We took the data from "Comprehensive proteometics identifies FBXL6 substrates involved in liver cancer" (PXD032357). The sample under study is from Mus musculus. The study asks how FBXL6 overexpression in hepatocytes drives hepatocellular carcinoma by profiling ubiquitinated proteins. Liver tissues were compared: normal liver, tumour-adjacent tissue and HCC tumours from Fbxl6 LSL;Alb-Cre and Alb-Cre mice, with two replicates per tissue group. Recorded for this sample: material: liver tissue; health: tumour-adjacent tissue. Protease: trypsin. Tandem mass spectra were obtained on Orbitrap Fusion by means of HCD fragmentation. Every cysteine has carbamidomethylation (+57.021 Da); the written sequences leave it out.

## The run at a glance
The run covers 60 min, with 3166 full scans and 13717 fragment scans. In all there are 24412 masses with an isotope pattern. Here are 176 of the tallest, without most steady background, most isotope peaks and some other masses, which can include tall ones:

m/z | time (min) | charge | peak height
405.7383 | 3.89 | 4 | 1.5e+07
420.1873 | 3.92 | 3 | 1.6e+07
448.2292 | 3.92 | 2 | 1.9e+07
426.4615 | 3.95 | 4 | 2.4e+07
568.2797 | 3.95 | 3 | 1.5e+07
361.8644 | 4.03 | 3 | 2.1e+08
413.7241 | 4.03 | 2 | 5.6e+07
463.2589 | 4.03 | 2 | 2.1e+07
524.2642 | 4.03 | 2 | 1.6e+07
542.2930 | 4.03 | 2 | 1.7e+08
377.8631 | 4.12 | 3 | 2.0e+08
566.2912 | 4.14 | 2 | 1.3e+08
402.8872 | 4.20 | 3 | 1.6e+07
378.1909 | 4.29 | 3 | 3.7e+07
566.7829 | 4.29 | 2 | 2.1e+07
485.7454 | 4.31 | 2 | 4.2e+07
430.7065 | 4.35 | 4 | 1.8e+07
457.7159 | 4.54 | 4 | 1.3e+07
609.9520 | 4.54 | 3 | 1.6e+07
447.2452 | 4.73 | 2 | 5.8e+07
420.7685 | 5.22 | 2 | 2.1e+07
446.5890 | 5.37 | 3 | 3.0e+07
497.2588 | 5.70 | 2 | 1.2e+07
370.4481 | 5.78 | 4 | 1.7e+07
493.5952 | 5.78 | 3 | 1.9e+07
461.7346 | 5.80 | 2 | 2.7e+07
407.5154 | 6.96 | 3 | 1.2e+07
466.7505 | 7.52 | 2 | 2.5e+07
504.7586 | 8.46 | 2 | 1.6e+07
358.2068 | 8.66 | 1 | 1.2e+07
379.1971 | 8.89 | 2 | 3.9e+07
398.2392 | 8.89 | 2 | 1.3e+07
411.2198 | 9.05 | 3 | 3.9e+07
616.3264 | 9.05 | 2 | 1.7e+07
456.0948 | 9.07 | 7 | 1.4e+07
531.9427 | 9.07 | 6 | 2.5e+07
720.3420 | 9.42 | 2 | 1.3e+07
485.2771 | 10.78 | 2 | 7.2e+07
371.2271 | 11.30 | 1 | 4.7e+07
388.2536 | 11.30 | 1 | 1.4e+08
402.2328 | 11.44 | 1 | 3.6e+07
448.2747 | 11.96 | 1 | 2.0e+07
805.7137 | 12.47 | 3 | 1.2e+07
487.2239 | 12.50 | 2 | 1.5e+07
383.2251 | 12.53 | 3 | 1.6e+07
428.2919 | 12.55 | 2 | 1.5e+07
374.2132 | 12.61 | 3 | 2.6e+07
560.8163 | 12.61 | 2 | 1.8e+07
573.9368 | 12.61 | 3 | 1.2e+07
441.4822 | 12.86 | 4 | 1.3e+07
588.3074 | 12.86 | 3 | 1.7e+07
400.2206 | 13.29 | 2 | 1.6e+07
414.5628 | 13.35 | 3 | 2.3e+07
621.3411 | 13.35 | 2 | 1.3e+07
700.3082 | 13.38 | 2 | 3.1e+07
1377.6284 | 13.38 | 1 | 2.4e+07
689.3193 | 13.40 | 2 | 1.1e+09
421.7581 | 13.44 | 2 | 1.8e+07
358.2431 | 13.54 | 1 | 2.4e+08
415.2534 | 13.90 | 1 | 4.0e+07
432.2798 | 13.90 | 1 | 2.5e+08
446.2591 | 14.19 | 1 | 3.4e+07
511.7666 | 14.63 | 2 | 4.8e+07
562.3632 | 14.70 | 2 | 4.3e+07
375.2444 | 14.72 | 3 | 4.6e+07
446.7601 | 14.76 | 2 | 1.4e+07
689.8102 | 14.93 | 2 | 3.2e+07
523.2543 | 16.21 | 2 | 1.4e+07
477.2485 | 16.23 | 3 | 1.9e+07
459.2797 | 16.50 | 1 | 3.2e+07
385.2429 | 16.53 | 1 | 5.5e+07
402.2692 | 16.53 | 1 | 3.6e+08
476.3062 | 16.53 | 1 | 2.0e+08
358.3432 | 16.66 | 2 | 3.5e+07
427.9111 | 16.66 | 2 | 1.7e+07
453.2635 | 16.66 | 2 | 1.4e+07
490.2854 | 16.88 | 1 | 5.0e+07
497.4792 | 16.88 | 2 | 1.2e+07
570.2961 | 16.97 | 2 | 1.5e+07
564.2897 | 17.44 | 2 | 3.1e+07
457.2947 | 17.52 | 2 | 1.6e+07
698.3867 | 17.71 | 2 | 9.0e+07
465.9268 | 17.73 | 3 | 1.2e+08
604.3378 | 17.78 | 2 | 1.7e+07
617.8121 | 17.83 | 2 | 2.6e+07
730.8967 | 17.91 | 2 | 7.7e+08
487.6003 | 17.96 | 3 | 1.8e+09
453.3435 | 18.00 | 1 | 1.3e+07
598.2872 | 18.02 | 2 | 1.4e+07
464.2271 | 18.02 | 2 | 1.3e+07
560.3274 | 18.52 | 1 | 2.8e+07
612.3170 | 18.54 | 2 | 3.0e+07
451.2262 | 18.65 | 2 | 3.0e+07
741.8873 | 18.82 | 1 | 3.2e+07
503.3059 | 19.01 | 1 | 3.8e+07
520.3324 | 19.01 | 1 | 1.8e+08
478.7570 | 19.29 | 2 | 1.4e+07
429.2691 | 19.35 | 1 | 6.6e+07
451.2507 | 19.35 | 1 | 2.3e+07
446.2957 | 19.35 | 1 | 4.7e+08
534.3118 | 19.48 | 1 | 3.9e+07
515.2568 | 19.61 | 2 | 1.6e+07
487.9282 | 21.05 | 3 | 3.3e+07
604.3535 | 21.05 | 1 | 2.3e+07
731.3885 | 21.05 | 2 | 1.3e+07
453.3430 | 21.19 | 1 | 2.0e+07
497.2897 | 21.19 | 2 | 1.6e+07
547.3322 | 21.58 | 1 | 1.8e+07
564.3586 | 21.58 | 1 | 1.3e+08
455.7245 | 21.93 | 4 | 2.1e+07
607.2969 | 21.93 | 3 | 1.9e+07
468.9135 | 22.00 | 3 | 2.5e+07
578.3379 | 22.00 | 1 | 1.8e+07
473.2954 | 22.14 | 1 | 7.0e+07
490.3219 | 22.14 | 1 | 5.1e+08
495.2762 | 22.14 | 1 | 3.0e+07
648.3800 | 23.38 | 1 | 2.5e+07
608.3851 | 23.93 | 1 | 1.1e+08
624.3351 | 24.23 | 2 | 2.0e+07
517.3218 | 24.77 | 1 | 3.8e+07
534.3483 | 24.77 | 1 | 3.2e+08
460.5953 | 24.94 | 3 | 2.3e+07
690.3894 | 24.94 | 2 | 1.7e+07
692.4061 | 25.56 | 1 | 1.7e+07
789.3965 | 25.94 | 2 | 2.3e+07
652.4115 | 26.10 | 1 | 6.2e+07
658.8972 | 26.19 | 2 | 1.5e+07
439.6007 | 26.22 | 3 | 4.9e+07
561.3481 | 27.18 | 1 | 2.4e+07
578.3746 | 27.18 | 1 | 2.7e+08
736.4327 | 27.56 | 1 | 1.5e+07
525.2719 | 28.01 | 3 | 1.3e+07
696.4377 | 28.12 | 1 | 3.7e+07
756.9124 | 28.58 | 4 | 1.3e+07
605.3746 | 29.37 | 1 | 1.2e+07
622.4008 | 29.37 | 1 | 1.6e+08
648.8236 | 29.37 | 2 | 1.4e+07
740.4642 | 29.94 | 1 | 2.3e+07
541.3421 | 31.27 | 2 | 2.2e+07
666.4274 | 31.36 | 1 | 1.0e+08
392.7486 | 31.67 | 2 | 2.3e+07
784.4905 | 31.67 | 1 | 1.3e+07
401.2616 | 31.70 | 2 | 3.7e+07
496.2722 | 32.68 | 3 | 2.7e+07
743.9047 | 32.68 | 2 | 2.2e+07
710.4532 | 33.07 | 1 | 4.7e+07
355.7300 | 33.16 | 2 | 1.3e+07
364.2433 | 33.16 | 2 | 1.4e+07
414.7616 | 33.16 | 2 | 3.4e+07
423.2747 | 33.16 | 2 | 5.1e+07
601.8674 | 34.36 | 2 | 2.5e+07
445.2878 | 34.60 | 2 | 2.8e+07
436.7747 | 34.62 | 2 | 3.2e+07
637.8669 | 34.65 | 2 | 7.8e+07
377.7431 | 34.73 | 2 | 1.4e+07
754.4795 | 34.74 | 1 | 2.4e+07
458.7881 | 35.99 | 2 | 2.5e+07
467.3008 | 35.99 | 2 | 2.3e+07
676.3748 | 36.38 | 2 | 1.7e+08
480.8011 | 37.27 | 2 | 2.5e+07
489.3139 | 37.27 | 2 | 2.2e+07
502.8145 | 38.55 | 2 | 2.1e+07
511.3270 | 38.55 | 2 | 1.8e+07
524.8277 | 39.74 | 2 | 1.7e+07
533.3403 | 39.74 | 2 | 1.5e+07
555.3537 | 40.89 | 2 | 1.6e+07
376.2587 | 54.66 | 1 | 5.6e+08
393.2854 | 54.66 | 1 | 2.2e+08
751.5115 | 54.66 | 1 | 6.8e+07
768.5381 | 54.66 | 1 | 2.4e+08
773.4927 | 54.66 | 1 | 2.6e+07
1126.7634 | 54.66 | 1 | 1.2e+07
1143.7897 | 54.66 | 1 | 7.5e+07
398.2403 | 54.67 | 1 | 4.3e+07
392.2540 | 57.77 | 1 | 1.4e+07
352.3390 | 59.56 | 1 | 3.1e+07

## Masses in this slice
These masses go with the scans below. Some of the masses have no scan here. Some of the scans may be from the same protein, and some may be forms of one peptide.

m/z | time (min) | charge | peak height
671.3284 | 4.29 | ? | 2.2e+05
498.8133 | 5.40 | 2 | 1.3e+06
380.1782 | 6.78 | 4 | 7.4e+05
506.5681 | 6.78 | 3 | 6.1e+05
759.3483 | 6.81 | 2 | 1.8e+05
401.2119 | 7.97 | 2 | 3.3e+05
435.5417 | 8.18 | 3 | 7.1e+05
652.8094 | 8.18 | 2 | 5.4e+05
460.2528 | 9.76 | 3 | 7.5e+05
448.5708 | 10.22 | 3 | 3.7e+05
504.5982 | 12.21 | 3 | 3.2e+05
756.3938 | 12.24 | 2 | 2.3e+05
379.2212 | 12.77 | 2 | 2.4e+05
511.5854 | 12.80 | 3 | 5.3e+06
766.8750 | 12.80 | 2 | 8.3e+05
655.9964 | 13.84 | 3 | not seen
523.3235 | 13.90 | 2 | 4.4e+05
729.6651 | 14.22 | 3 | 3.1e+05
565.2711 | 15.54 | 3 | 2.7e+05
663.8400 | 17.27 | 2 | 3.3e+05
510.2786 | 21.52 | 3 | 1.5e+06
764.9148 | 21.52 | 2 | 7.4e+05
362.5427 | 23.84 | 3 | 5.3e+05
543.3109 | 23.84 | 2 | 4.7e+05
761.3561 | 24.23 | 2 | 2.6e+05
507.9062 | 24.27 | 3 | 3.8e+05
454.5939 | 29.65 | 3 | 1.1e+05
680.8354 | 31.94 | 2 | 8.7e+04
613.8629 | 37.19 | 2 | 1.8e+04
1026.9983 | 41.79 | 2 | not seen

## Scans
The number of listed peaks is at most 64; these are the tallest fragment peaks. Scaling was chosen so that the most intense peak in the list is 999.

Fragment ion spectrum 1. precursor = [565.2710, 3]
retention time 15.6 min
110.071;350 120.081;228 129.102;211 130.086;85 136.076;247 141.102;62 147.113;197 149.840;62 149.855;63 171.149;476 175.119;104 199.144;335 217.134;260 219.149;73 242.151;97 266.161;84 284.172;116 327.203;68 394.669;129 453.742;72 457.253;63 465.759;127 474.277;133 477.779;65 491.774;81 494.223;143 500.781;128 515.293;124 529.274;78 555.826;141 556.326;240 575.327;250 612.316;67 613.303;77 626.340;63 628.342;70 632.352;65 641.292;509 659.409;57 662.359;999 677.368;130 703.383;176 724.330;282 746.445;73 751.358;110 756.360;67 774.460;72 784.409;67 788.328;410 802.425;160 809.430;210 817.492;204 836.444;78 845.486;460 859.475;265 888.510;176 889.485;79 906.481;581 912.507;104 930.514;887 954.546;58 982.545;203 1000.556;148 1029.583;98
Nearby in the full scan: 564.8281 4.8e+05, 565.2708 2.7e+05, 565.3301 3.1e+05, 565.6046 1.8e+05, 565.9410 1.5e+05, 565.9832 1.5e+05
Rank 1: KSDYFM[Oxidation]PFSTGK[GG]R
Est. probability: 0.99
Source protein: Cytochrome P450 2C50 (Cyp2c50, Q91X77) (or a close relative)
Ion assignments:
120.08	imm F
136.08	imm Y
175.12	y1
394.67	b6²⁺
453.74	y7²⁺
457.25	y3-NH3
474.28	y3
494.22	b4
575.33	y4
641.29	b5
662.36	y5
724.33	b6-CH4SO
788.33	b6
809.43	y6
906.48	y7

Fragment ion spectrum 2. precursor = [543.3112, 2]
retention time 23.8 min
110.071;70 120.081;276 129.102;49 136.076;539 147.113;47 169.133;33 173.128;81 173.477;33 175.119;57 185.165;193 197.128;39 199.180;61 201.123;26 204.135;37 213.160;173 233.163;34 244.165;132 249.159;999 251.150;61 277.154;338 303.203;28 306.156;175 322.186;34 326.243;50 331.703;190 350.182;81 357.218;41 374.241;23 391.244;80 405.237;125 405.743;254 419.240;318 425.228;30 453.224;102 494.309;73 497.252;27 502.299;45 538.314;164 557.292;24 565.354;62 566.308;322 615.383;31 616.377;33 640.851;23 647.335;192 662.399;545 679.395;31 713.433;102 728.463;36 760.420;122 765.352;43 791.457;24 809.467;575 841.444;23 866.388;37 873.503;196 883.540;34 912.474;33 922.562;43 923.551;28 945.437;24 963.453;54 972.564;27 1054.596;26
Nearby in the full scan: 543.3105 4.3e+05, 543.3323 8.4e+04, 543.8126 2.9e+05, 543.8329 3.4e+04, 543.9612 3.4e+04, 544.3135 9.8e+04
Rank 1: YIFPAHLPK
Est. probability: 0.99
Source protein: Flavin-containing monooxygenase 1 (Fmo1, P50285)
Ion assignments:
110.07	imm H
120.08	imm F
129.10	y1-H2O
136.08	imm Y
147.11	y1
244.17	y2
249.16	a2
251.15	internal-HL
277.15	b2
306.16	internal-PAH
322.19	internal-AHL
331.70	y6²⁺
405.24	y7²⁺
419.24	internal-PAHL
453.22	internal-FPAH
494.31	y4
662.40	y6
809.47	y7

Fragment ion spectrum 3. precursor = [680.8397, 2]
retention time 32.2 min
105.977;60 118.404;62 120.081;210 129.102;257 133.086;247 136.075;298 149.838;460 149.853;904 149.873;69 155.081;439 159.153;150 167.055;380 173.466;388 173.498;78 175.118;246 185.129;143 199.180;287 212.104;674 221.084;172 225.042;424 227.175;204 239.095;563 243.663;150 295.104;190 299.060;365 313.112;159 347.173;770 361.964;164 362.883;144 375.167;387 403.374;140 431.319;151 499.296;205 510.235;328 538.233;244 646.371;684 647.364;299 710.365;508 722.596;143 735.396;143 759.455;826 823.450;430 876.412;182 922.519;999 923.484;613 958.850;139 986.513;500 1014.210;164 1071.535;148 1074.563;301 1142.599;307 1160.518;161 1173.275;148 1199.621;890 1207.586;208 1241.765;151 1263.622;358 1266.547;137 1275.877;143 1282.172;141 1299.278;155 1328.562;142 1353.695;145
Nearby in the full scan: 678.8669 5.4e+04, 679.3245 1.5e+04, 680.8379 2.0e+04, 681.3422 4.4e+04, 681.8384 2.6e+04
Rank 1: PGGYYLFLQM[Oxidation]R
Est. probability: 0.99
Source protein: Guanylate-binding protein 2 (Gbp2, Q9Z0E6)
Ion assignments:
120.08	imm F
136.08	imm Y
155.08	b2
175.12	y1
212.10	b3
347.17	y5-NH3²⁺
375.17	b4
499.30	y4-CH4SO
510.24	a5
538.23	b5
646.37	y5-CH4SO
710.37	y5
759.46	y6-CH4SO
823.45	y6
922.52	y7-CH4SO
986.51	y7
1142.60	y9-CH4SO
1199.62	y10-CH4SO
1263.62	y10

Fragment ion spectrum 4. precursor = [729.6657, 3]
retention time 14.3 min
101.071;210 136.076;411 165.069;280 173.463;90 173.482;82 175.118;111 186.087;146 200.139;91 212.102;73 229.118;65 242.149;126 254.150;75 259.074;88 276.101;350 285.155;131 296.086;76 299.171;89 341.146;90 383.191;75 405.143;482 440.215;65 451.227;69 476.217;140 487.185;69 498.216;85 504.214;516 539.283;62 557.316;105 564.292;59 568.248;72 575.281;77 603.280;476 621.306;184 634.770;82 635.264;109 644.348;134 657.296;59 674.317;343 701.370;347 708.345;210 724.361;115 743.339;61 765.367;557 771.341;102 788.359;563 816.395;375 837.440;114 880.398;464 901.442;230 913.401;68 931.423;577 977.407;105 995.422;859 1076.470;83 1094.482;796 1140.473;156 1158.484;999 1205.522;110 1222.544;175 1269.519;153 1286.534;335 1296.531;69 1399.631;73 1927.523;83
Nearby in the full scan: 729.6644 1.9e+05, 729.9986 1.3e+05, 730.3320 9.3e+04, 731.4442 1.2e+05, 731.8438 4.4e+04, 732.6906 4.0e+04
Rank 1: M[Oxidation]QEVVANLQYDDGSGM[Oxidation]K[GG]R
Est. probability: 0.99
Source protein: DNA damage-binding protein 1 (Ddb1, Q3U1J4)
Ion assignments:
101.07	imm Q
136.08	imm Y
175.12	y1
186.09	internal-AN
212.10	b2-CH4SO
229.12	internal-EV
242.15	internal-LQ
259.07	b2-NH3
276.10	b2
285.16	internal-VAN
299.17	internal-ANL
341.15	b3-CH4SO
383.19	y6²⁺
405.14	b3
440.22	b4-CH4SO
476.22	a4
487.19	b4-NH3
498.22	y8²⁺
504.21	b4
539.28	b5-CH4SO
557.32	y4-CH4SO
564.29	y3
575.28	a5
603.28	b5
634.77	y10-H2O²⁺
635.26	y10-NH3²⁺
644.35	y5-CH4SO
657.30	b6-NH3
674.32	b6
701.37	y6-CH4SO
708.35	y5
724.36	b7-CH4SO
765.37	y6
771.34	b7-NH3
788.36	b7
816.40	y7-CH4SO
837.44	b8-CH4SO
880.40	y7
901.44	b8
931.42	y8-CH4SO
977.41	y8-H2O
995.42	y8
1094.48	y9-CH4SO
1140.47	y9-H2O
1158.48	y9
1222.54	y10-CH4SO
1269.52	y10-NH3
1286.53	y10
1399.63	y11

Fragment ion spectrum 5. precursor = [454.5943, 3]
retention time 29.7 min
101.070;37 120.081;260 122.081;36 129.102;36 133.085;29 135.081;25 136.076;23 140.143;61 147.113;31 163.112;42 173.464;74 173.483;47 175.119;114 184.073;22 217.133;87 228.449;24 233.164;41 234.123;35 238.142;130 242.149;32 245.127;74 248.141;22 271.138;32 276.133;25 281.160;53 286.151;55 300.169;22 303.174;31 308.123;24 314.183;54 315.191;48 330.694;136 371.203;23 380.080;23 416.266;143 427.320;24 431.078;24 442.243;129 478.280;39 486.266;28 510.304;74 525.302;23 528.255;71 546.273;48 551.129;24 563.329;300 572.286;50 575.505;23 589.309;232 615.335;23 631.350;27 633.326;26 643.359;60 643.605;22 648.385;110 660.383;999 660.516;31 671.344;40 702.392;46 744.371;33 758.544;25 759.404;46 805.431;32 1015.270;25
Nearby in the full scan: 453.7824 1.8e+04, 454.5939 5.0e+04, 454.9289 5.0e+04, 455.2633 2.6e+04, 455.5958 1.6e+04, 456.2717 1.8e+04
Rank 1: AK[GG]QFLPFLQR
Est. probability: 0.99
Source protein: Staphylococcal nuclease domain-containing protein 1 (Snd1, Q78PY7)
Ion assignments:
101.07	imm Q
120.08	imm F
175.12	y1
217.13	internal-PF-CO
242.15	internal-LQ
245.13	internal-PF
248.14	internal-QF-CO
276.13	internal-QF
286.15	y2-NH3
303.17	y2
314.18	b2
330.69	y5²⁺
371.20	internal-K[GG]Q
416.27	y3
442.24	b3
563.33	y4
572.29	b4-NH3
589.31	b4
643.36	y5-NH3
660.38	y5
702.39	b5

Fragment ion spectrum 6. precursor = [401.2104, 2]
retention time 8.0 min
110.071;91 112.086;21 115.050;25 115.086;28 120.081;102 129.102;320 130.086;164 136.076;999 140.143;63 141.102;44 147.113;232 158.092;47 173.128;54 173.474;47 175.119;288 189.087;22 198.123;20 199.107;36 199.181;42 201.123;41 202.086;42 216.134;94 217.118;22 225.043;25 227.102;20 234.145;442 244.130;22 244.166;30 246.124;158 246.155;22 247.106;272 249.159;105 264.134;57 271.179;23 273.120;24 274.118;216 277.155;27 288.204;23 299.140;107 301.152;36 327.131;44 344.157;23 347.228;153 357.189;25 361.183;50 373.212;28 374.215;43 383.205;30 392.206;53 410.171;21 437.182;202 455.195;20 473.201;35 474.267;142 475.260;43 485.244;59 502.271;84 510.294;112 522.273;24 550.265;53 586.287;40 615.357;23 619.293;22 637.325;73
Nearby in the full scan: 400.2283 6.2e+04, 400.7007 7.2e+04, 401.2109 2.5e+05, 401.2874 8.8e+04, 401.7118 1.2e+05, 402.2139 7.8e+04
Rank 1: unassigned

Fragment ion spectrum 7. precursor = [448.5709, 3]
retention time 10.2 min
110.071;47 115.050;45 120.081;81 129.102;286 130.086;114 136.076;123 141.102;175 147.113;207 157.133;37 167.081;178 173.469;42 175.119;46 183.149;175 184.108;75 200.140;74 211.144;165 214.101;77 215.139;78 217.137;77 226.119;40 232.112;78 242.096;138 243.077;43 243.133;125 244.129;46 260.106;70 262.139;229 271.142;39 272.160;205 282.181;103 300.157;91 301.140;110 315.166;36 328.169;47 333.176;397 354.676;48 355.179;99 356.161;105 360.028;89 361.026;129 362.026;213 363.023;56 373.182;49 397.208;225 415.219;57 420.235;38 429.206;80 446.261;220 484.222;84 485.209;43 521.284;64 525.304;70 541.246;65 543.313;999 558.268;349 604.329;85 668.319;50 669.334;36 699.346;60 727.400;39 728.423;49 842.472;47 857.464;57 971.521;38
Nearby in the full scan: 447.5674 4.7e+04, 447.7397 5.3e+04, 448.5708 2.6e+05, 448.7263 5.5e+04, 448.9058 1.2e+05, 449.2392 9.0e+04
Rank 1: QMLEGK[GG]PLADK
Est. probability: 0.99
Source protein: ATPase WRNIP1 (Wrnip1, Q91XU0)
Ion assignments:
129.10	y1-H2O
130.09	y1-NH3
147.11	y1
183.15	internal-PL-CO
211.14	internal-PL
215.14	internal-LE-CO
232.11	a2
242.10	b2-H2O
243.08	b2-NH3
243.13	internal-LE
244.13	y2-H2O
260.11	b2
262.14	y2
272.16	y5²⁺
282.18	internal-PLA
300.16	internal-LEG
315.17	y3-H2O
333.18	y3
355.18	b3-H2O
356.16	b3-NH3
397.21	internal-PLAD
429.21	internal-EGK[GG]
446.26	y4
484.22	b4-H2O
485.21	b4-NH3
525.30	y5-H2O
541.25	b5-H2O
543.31	y5
842.47	y7
971.52	y8

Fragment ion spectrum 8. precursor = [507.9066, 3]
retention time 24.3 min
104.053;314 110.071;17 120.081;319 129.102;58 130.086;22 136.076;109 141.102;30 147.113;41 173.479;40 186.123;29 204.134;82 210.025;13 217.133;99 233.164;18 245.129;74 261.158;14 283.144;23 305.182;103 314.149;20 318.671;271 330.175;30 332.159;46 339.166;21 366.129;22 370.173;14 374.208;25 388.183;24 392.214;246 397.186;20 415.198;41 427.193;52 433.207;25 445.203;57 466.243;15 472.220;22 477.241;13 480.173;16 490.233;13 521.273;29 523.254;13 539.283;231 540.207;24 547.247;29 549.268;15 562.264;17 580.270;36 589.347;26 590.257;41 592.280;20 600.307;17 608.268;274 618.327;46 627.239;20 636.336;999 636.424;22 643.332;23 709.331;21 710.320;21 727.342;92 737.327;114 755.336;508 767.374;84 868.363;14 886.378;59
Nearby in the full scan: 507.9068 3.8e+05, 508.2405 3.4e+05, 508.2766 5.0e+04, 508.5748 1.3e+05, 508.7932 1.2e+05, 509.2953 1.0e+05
Rank 1: K[GG]SDYFMPFSTGK
Est. probability: 0.99
Source protein: Cytochrome P450 2C50 (Cyp2c50, Q91X77) (or a close relative)
Ion assignments:
104.05	imm M
120.08	imm F
129.10	y1-H2O
130.09	y1-NH3
136.08	imm Y
147.11	y1
186.12	y2-H2O
204.13	y2
217.13	internal-PF-CO
245.13	internal-PF
305.18	y3
314.15	internal-PFS-H2O
318.67	y6²⁺
330.18	b2
332.16	internal-PFS
366.13	internal-SDY
374.21	y4-H2O
392.21	y4
427.19	b3-H2O
433.21	internal-PFST
445.20	b3
490.23	internal-PFSTG
521.27	y5-H2O
539.28	y5
580.27	a4
590.26	b4-H2O
608.27	b4
618.33	y6-H2O
636.34	y6
727.34	a5
737.33	b5-H2O
755.34	b5
767.37	y7
868.36	b6-H2O
886.38	b6

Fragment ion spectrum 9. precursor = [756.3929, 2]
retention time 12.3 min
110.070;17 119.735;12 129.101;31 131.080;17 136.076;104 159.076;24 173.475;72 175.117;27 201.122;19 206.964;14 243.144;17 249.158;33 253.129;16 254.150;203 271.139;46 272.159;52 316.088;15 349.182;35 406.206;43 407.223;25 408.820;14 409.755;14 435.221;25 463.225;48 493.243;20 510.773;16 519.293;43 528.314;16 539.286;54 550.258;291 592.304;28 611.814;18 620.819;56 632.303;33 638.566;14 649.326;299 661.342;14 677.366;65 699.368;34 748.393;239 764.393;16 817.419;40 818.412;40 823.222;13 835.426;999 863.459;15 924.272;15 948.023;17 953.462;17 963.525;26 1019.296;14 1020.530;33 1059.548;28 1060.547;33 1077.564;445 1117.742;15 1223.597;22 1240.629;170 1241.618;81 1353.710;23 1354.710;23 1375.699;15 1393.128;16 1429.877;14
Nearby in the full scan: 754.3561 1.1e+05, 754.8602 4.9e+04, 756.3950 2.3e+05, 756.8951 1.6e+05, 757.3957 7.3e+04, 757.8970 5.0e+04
Rank 1: ASLYK[GG]SVVSNSSR
Est. probability: 0.99
Source protein: Flavin-containing monooxygenase 1 (Fmo1, P50285)
Ion assignments:
131.08	a2
136.08	imm Y
159.08	b2
175.12	y1
201.12	internal-SL
254.15	b3-H2O
272.16	b3
349.18	y3
406.21	internal-YK[GG]
435.22	b4
463.23	y4
493.24	internal-YK[GG]S
519.29	internal-LYK[GG]
528.31	internal-K[GG]SVV
539.29	y9²⁺
550.26	y5
592.30	internal-YK[GG]SV
611.81	y10-H2O²⁺
620.82	y10²⁺
632.30	y6-NH3
649.33	y6
677.37	b5
748.39	y7
764.39	b6
817.42	y8-H2O
835.43	y8
863.46	b7
1059.55	y9-H2O
1060.55	y9-NH3
1077.56	y9
1223.60	y10-NH3
1240.63	y10
1353.71	y11
1354.71	y11 iso1

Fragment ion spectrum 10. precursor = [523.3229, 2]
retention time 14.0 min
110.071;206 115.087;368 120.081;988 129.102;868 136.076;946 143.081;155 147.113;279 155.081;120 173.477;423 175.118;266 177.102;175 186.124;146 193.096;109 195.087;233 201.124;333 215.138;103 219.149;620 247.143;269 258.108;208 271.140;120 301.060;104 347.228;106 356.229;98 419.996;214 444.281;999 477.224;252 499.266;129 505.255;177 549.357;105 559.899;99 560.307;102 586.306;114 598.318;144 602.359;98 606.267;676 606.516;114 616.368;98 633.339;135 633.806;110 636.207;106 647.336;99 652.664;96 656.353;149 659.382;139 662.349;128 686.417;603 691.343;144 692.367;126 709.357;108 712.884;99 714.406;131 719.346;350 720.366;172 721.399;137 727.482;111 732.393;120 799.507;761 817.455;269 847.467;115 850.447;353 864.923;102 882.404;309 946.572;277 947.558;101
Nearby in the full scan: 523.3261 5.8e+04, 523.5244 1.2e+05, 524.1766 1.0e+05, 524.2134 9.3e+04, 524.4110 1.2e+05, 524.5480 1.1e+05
Rank 1: VFIK[GG]PSIK
Est. probability: 0.99
Source protein: Flavin-containing monooxygenase 1 (Fmo1, P50285)
Ion assignments:
120.08	imm F
129.10	y1-H2O
147.11	y1
219.15	a2
247.14	b2
347.23	y3
444.28	y4
602.36	b4
686.42	y5
799.51	y6
946.57	y7

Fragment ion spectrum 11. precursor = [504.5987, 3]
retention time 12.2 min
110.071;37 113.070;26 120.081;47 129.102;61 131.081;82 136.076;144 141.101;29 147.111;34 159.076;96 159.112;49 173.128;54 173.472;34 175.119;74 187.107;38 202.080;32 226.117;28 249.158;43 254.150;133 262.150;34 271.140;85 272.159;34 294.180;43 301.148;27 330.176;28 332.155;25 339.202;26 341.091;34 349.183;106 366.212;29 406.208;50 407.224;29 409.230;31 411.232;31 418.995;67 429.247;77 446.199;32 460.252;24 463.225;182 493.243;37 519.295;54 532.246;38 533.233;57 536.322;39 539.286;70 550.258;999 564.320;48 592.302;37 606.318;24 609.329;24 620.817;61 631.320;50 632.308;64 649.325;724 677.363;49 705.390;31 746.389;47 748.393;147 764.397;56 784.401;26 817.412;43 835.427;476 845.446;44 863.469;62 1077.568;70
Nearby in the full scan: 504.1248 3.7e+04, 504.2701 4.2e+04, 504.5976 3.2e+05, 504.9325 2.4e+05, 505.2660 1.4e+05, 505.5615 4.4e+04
Same neutral mass as scan 9, in a different charge state and at about the same time. Recurring here: scan 9's y4, y5, y6, y7, y8, y9, y9²⁺ and y10²⁺.
Rank 1: ASLYK[GG]SVVSNSSR
Est. probability: 0.99
Source protein: Flavin-containing monooxygenase 1 (Fmo1, P50285)
Ion assignments:
131.08	a2
136.08	imm Y
159.08	b2
159.11	internal-SV-CO
175.12	y1
187.11	internal-SV
202.08	internal-SN
254.15	b3-H2O
262.15	y2
272.16	b3
301.15	internal-VSN
330.18	b5-H2O²⁺
332.16	y3-NH3
349.18	y3
406.21	internal-YK[GG]
411.23	internal-K[GG]SV-H2O
429.25	internal-K[GG]SV
446.20	y4-NH3
463.23	y4
493.24	internal-YK[GG]S
519.30	internal-LYK[GG]
532.25	y5-H2O
533.23	y5-NH3
539.29	y9²⁺
550.26	y5
620.82	y10²⁺
631.32	y6-H2O
632.31	y6-NH3
649.33	y6
677.36	b5
746.39	b6-H2O
748.39	y7
764.40	b6
817.41	y8-H2O
835.43	y8
845.45	b7-H2O
863.47	b7
1077.57	y9

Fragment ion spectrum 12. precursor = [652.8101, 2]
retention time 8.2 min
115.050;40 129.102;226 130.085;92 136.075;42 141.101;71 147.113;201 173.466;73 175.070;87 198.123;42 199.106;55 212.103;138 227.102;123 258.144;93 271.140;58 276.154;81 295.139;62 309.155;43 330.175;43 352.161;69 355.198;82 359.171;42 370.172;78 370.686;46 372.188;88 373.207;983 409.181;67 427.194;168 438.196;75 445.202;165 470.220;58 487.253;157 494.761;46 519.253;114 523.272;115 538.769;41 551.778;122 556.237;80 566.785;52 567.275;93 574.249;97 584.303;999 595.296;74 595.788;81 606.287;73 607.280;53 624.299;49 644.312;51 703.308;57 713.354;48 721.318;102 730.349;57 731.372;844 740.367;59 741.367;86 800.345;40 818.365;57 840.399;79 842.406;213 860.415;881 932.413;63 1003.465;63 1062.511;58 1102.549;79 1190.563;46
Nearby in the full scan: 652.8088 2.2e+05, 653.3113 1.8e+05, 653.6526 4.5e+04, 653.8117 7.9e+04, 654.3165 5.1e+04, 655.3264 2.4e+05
Rank 1: DSK[GG]EFPNPEK
Est. probability: 0.99
Source protein: Cytochrome P450 2C50 (Cyp2c50, Q91X77) (or a close relative)
Ion assignments:
129.10	y1-H2O
130.09	y1-NH3
147.11	y1
175.07	a2
199.11	internal-PE-CO
212.10	internal-PN
227.10	internal-PE
258.14	y2-H2O
276.15	y2
309.16	internal-PNP
330.18	internal-SK[GG]
352.16	b5-H2O²⁺
355.20	y3-H2O
359.17	internal-FPN
372.19	internal-K[GG]E
373.21	y3
427.19	b3-H2O
438.20	internal-PNPE
445.20	b3
470.22	y4-NH3
487.25	y4
519.25	internal-K[GG]EF
551.78	y8²⁺
556.24	b4-H2O
567.28	y5-NH3
574.25	b4
584.30	y5
595.30	y9²⁺
606.29	internal-SK[GG]EF
703.31	b5-H2O
713.35	y6-H2O
721.32	b5
731.37	y6
800.35	b6-H2O
818.37	b6
842.41	y7-H2O
860.42	y7
932.41	b7
1102.55	y8

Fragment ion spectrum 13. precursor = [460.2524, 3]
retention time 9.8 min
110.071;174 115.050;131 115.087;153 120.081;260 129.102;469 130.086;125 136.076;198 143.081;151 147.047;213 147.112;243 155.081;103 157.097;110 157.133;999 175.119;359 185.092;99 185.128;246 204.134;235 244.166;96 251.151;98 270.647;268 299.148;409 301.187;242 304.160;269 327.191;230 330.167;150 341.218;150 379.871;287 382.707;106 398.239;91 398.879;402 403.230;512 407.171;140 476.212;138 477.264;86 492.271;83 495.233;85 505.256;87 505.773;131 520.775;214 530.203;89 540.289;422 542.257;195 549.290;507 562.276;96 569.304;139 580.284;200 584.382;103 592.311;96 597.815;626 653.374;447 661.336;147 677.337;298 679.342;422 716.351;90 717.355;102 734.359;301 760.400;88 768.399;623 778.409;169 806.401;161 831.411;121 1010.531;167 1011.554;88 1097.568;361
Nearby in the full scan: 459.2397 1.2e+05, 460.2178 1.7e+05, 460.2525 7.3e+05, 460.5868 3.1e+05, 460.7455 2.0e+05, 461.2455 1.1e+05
Rank 1: ALPSK[GG]DLHVER
Est. probability: 0.99
Source protein: Gap junction alpha-4 protein (Gja4, P28235)
Ion assignments:
110.07	imm H
157.10	internal-PS-CO
157.13	a2
175.12	y1
185.09	internal-PS
185.13	b2
251.15	internal-LH
270.65	y4²⁺
304.16	y2
327.19	y5²⁺
398.88	y9³⁺
403.23	y3
505.77	y7²⁺
540.29	y4
542.26	internal-PSK[GG]D
549.29	y8²⁺
597.82	y9²⁺
653.37	y5
768.40	y6
1010.53	y7
1097.57	y8

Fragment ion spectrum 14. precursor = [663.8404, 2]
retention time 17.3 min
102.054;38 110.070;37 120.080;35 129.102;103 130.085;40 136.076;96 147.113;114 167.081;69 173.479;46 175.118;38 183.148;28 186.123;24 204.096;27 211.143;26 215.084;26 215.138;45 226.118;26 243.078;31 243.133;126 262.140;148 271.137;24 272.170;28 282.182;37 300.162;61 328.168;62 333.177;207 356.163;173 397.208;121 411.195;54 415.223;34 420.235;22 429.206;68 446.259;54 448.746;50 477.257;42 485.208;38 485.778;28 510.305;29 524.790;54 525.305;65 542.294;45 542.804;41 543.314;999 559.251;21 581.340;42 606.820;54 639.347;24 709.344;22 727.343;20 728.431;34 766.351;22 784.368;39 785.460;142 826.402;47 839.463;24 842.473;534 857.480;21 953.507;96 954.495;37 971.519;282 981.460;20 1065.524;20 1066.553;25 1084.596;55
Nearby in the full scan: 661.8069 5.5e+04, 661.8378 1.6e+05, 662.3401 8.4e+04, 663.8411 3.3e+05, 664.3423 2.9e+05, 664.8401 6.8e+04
Against scan 7, the neutral mass is about 17.02 Da lighter. Recurring here: that scan's y1, y2, y3, y4, y5, y7 and y8. Moved by the same mass: scan 7's b2 to 243.08.
Rank 1: [Gln->pyro-Glu]-QMLEGK[GG]PLADK
Est. probability: 0.99
Source protein: ATPase WRNIP1 (Wrnip1, Q91XU0)
Ion assignments:
102.05	imm E
129.10	y1-H2O
130.09	y1-NH3
147.11	y1
183.15	internal-PL-CO
211.14	internal-PL
215.08	a2
215.14	internal-LE-CO
243.08	b2
243.13	internal-LE
262.14	y2
282.18	internal-PLA
328.17	a3
333.18	y3
356.16	b3
397.21	internal-PLAD
429.21	internal-EGK[GG]
446.26	y4
477.26	y8-H2O²⁺
485.21	b4
510.31	internal-GK[GG]PL
525.31	y5-H2O
542.29	internal-LEGK[GG]
542.80	y9²⁺
543.31	y5
766.35	b6-H2O
784.37	b6
785.46	y6
842.47	y7
953.51	y8-H2O
954.50	y8-NH3
971.52	y8
1065.52	b9
1084.60	y9

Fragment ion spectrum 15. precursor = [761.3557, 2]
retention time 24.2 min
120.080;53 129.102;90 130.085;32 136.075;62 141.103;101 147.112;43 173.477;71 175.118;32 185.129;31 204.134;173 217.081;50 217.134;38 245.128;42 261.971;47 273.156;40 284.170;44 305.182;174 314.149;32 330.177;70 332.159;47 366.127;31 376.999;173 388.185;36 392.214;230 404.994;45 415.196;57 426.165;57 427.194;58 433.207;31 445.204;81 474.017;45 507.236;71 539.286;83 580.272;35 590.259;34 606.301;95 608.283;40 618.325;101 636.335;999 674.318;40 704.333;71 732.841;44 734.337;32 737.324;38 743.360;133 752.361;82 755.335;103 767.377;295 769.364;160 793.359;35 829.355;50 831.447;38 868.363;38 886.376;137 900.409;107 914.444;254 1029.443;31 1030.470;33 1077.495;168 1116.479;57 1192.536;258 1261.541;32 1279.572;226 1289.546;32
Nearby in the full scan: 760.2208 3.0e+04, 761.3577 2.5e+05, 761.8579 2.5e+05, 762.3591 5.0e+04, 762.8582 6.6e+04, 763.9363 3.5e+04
The same neutral mass as scan 8, at another charge and at about the same time. Shared peaks include that scan's b6, y1, y2, y3, y4, y5, y6 and y7.
Rank 1: K[GG]SDYFMPFSTGK
Est. probability: 0.99
Source protein: Cytochrome P450 2C50 (Cyp2c50, Q91X77) (or a close relative)
Ion assignments:
120.08	imm F
129.10	y1-H2O
130.09	y1-NH3
136.08	imm Y
147.11	y1
204.13	y2
217.13	internal-PF-CO
245.13	internal-PF
305.18	y3
314.15	internal-PFS-H2O
330.18	b2
332.16	internal-PFS
366.13	internal-SDY
392.21	y4
426.17	internal-DYF
427.19	b3-H2O
433.21	internal-PFST
445.20	b3
539.29	y5
590.26	b4-H2O
618.33	y6-H2O
636.34	y6
737.32	b5-H2O
755.34	b5
767.38	y7
868.36	b6-H2O
886.38	b6
914.44	y8
1192.54	y10
1279.57	y11

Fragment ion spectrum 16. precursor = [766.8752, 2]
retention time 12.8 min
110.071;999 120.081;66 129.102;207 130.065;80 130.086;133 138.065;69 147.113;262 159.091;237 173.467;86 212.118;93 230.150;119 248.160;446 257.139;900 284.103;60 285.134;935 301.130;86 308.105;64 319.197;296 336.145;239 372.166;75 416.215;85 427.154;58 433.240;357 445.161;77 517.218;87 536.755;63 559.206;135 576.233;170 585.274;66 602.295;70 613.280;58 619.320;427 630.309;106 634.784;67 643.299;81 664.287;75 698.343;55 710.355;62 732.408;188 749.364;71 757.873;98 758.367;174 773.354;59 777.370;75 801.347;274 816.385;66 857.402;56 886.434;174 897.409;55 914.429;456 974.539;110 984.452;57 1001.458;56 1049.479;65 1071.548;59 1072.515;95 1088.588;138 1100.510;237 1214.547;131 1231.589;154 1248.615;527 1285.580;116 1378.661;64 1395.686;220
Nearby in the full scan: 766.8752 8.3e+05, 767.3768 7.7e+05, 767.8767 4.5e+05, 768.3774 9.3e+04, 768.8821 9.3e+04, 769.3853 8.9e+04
Rank 1: HFCNK[GG]LWNATK
Est. probability: 0.99
Source protein: Valine--tRNA ligase (Vars1, Q9Z1Q9)
Ion assignments:
110.07	imm H
120.08	imm F
129.10	y1-H2O
130.09	y1-NH3
147.11	y1
159.09	imm W
230.15	y2-H2O
248.16	y2
257.14	a2
285.13	b2
301.13	internal-WN
308.11	internal-FC
319.20	y3
372.17	internal-WNA
416.22	y4-NH3
427.15	b3-H2O
433.24	y4
445.16	b3
517.22	internal-CNK[GG]
559.21	b4
602.30	y5-NH3
619.32	y5
634.78	b9-NH3²⁺
643.30	b9²⁺
664.29	internal-FCNK[GG]
698.34	y10²⁺
732.41	y6
757.87	parent-H2O²⁺
758.37	parent-NH3²⁺
773.35	a5
801.35	b5
886.43	a6
897.41	b6-NH3
914.43	b6
974.54	y7
1071.55	y8-NH3
1072.52	a7
1088.59	y8
1100.51	b7
1214.55	b8
1231.59	y9-NH3
1248.62	y9
1285.58	b9
1378.66	y10-NH3
1395.69	y10

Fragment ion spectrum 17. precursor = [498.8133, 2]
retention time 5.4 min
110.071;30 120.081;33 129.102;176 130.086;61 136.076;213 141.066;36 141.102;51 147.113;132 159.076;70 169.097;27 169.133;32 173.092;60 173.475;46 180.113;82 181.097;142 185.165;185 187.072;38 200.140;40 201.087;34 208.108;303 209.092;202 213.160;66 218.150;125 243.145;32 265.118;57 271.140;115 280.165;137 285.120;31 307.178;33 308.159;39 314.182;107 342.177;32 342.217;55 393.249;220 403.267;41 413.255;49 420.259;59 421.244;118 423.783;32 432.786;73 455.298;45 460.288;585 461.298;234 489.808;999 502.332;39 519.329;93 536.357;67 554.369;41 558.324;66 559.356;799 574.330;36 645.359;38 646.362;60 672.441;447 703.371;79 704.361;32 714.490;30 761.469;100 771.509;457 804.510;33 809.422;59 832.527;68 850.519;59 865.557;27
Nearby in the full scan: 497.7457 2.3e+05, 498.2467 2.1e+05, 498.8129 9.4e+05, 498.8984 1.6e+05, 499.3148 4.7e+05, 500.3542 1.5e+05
Rank 1: QPVIVK[GG]AK
Est. probability: 0.99
Source protein: Large ribosomal subunit protein uL15 (Rpl27a, P14115)
Ion assignments:
129.10	y1-H2O
130.09	y1-NH3
147.11	y1
185.17	internal-VI-CO
200.14	y2-H2O
208.11	b2-H2O
209.09	b2-NH3
213.16	internal-VI
218.15	y2
307.18	b3-H2O
308.16	b3-NH3
314.18	internal-K[GG]A
420.26	b4-H2O
421.24	b4-NH3
455.30	internal-IVK[GG]
460.29	y3
489.81	parent-H2O²⁺
519.33	b5-H2O
554.37	internal-VIVK[GG]
559.36	y4
672.44	y5
761.47	b6-H2O
771.51	y6
850.52	b7

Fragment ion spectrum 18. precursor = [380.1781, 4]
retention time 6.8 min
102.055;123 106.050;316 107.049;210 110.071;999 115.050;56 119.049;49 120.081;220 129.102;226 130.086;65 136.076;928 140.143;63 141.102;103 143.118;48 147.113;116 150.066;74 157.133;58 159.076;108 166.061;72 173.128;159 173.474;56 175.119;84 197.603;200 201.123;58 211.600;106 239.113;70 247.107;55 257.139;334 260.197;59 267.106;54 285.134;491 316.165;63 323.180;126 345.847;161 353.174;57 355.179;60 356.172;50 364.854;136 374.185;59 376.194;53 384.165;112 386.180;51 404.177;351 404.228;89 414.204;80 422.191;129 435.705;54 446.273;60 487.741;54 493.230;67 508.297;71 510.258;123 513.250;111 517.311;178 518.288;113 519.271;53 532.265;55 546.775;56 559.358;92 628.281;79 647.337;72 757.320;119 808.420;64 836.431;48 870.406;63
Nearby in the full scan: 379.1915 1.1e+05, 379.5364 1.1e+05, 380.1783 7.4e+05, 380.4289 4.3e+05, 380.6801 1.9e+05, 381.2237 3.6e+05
Rank 1: HFHAK[GG]FTHEYS
Est. probability: 0.98
Source protein: Alanine aminotransferase 1 (Gpt, Q8QZR5)
Ion assignments:
102.06	imm E
106.05	y1
110.07	imm H
120.08	imm F
136.08	imm Y
211.60	b3²⁺
239.11	internal-TH
257.14	a2
267.11	internal-HE
285.13	b2
356.17	internal-FHA
374.19	b8³⁺
386.18	internal-FTH
422.19	b3
493.23	b4

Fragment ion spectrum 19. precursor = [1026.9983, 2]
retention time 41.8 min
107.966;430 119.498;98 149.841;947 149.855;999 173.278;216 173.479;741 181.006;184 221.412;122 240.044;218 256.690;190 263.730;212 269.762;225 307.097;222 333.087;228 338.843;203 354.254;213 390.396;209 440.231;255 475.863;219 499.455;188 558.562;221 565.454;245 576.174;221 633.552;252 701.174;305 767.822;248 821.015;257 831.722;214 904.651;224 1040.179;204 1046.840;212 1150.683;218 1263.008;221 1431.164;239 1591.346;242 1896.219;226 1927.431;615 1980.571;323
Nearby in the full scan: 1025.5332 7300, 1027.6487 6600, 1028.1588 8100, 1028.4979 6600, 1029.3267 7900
Rank 1: not identified

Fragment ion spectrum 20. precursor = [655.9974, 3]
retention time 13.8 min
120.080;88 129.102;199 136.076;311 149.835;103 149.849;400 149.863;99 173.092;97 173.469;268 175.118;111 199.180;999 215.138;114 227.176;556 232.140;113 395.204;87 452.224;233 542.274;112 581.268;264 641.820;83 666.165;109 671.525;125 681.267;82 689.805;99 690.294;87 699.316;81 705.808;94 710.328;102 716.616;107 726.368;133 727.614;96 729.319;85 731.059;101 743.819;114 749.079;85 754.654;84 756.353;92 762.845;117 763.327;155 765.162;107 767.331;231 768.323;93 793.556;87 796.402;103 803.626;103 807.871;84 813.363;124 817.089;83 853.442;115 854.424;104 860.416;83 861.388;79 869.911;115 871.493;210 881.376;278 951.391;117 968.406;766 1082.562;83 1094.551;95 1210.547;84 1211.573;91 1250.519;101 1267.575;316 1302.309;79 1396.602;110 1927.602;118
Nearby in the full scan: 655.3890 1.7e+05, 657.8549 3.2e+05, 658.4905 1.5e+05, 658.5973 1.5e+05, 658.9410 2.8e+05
Rank 1: LILTGAEGK[GG]SNGEEGYGR as its M+1 isotope
Est. probability: 0.99
Source protein: Anaphase-promoting complex subunit 5 (Anapc5, Q8BTZ4)
Ion assignments:
136.08	imm Y
175.12	y1
199.18	a2
215.14	internal-LT
227.18	b2
232.14	y2
395.20	y3
452.22	y4
581.27	y5
689.81	y12-H2O²⁺
690.29	y12-NH3²⁺
762.85	y14²⁺
767.33	y7
813.36	y15²⁺
861.39	y16-NH3²⁺
869.91	y16²⁺
881.38	y8
951.39	y9-NH3
968.41	y9
1210.55	y10
1267.58	y11
1396.60	y12

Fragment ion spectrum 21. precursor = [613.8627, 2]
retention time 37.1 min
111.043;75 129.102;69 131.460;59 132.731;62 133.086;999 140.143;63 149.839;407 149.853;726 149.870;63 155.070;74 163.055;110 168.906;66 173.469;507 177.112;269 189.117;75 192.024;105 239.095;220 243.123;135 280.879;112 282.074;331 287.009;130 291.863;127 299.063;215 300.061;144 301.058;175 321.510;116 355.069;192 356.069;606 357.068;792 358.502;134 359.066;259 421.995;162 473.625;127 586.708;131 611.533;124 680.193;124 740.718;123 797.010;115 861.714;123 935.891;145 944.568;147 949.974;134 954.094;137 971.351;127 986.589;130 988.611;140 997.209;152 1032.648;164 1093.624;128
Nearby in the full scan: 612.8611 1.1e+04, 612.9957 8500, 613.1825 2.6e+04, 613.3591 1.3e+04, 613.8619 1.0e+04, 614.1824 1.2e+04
Rank 1: no reliable match

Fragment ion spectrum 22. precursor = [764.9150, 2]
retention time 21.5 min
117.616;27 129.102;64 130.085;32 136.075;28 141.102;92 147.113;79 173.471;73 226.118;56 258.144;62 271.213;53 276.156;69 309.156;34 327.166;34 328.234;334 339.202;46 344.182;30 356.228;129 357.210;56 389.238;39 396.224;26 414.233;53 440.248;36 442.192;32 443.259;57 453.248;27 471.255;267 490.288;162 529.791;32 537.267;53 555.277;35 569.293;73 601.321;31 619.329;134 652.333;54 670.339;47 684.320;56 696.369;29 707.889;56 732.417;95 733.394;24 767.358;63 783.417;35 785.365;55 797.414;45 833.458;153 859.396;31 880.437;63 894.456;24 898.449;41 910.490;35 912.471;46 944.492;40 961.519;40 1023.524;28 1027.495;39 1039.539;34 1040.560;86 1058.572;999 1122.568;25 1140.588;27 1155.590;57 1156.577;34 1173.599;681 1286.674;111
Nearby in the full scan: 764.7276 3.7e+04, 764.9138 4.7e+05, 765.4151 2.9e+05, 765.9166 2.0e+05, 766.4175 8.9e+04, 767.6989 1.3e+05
Rank 1: K[GG]IDPQTLETLEK
Est. probability: 0.99
Source protein: Beta,beta-carotene 15,15'-dioxygenase (Bco1, Q9JJS6)
Ion assignments:
129.10	y1-H2O
130.09	y1-NH3
147.11	y1
226.12	internal-PQ
258.14	y2-H2O
276.16	y2
309.16	internal-PQT-H2O
327.17	internal-PQT
328.23	a2
339.20	b2-NH3
344.18	internal-TLE
356.23	b2
389.24	y3
440.25	internal-PQTL
442.19	internal-DPQT
443.26	a3
453.25	b3-H2O
471.26	b3
490.29	y4
529.79	y9²⁺
569.29	internal-PQTLE
601.32	y5-H2O
619.33	y5
670.34	internal-PQTLET
696.37	b5
732.42	y6
797.41	b6
833.46	y7
910.49	b7
944.49	y8-NH3
961.52	y8
1039.54	b8
1040.56	y9-H2O
1058.57	y9
1122.57	b9-H2O
1140.59	b9
1155.59	y10-H2O
1156.58	y10-NH3
1173.60	y10
1286.67	y11

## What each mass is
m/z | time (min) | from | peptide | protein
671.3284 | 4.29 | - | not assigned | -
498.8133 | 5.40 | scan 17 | QPVIVK[GG]AK | Rpl27a
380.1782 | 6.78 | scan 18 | HFHAK[GG]FTHEYS | Gpt
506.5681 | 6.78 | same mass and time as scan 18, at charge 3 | HFHAK[GG]FTHEYS | Gpt
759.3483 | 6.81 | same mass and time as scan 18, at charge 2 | HFHAK[GG]FTHEYS | Gpt
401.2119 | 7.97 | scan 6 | not assigned | -
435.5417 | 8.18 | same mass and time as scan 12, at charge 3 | DSK[GG]EFPNPEK | Cyp2c50 (or a close relative)
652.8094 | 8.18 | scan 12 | DSK[GG]EFPNPEK | Cyp2c50 (or a close relative)
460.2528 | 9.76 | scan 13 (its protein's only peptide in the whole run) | ALPSK[GG]DLHVER | Gja4 (rests on one peptide)
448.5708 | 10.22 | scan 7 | QMLEGK[GG]PLADK | Wrnip1
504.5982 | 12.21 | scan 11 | ASLYK[GG]SVVSNSSR | Fmo1
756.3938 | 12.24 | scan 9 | ASLYK[GG]SVVSNSSR | Fmo1
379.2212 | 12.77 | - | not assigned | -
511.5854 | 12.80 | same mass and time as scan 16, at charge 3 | HFCNK[GG]LWNATK | Vars1
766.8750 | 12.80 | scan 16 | HFCNK[GG]LWNATK | Vars1
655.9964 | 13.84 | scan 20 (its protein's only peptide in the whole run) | LILTGAEGK[GG]SNGEEGYGR as its M+1 isotope | Anapc5 (rests on one peptide)
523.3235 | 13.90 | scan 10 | VFIK[GG]PSIK | Fmo1
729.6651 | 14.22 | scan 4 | M[Oxidation]QEVVANLQYDDGSGM[Oxidation]K[GG]R | Ddb1
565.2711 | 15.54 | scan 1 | KSDYFM[Oxidation]PFSTGK[GG]R | Cyp2c50 (or a close relative)
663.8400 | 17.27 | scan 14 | [Gln->pyro-Glu]-QMLEGK[GG]PLADK | Wrnip1
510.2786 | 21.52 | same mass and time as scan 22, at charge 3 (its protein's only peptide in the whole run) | K[GG]IDPQTLETLEK | Bco1 (rests on one peptide)
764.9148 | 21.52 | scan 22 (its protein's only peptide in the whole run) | K[GG]IDPQTLETLEK | Bco1 (rests on one peptide)
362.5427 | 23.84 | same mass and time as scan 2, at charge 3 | YIFPAHLPK | Fmo1
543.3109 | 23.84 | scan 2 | YIFPAHLPK | Fmo1
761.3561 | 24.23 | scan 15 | K[GG]SDYFMPFSTGK | Cyp2c50 (or a close relative)
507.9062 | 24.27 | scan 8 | K[GG]SDYFMPFSTGK | Cyp2c50 (or a close relative)
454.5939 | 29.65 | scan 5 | AK[GG]QFLPFLQR | Snd1
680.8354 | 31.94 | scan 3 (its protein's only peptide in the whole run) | PGGYYLFLQM[Oxidation]R | Gbp2 (rests on one peptide)
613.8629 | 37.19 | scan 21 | not assigned | -
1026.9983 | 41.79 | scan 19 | not assigned | -

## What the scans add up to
- Scans 1, 8, 12 and 15: 3 peptides of Cytochrome P450 2C50 (Cyp2c50, Q91X77). These scans cover residues 397-406 and 421-433 of its 490 residues. Each could also come from a close relative.
- Scans 2, 9, 10 and 11: 3 peptides of Flavin-containing monooxygenase 1 (Fmo1, P50285). These scans cover residues 52-64, 297-304 and 355-363 of its 532 residues.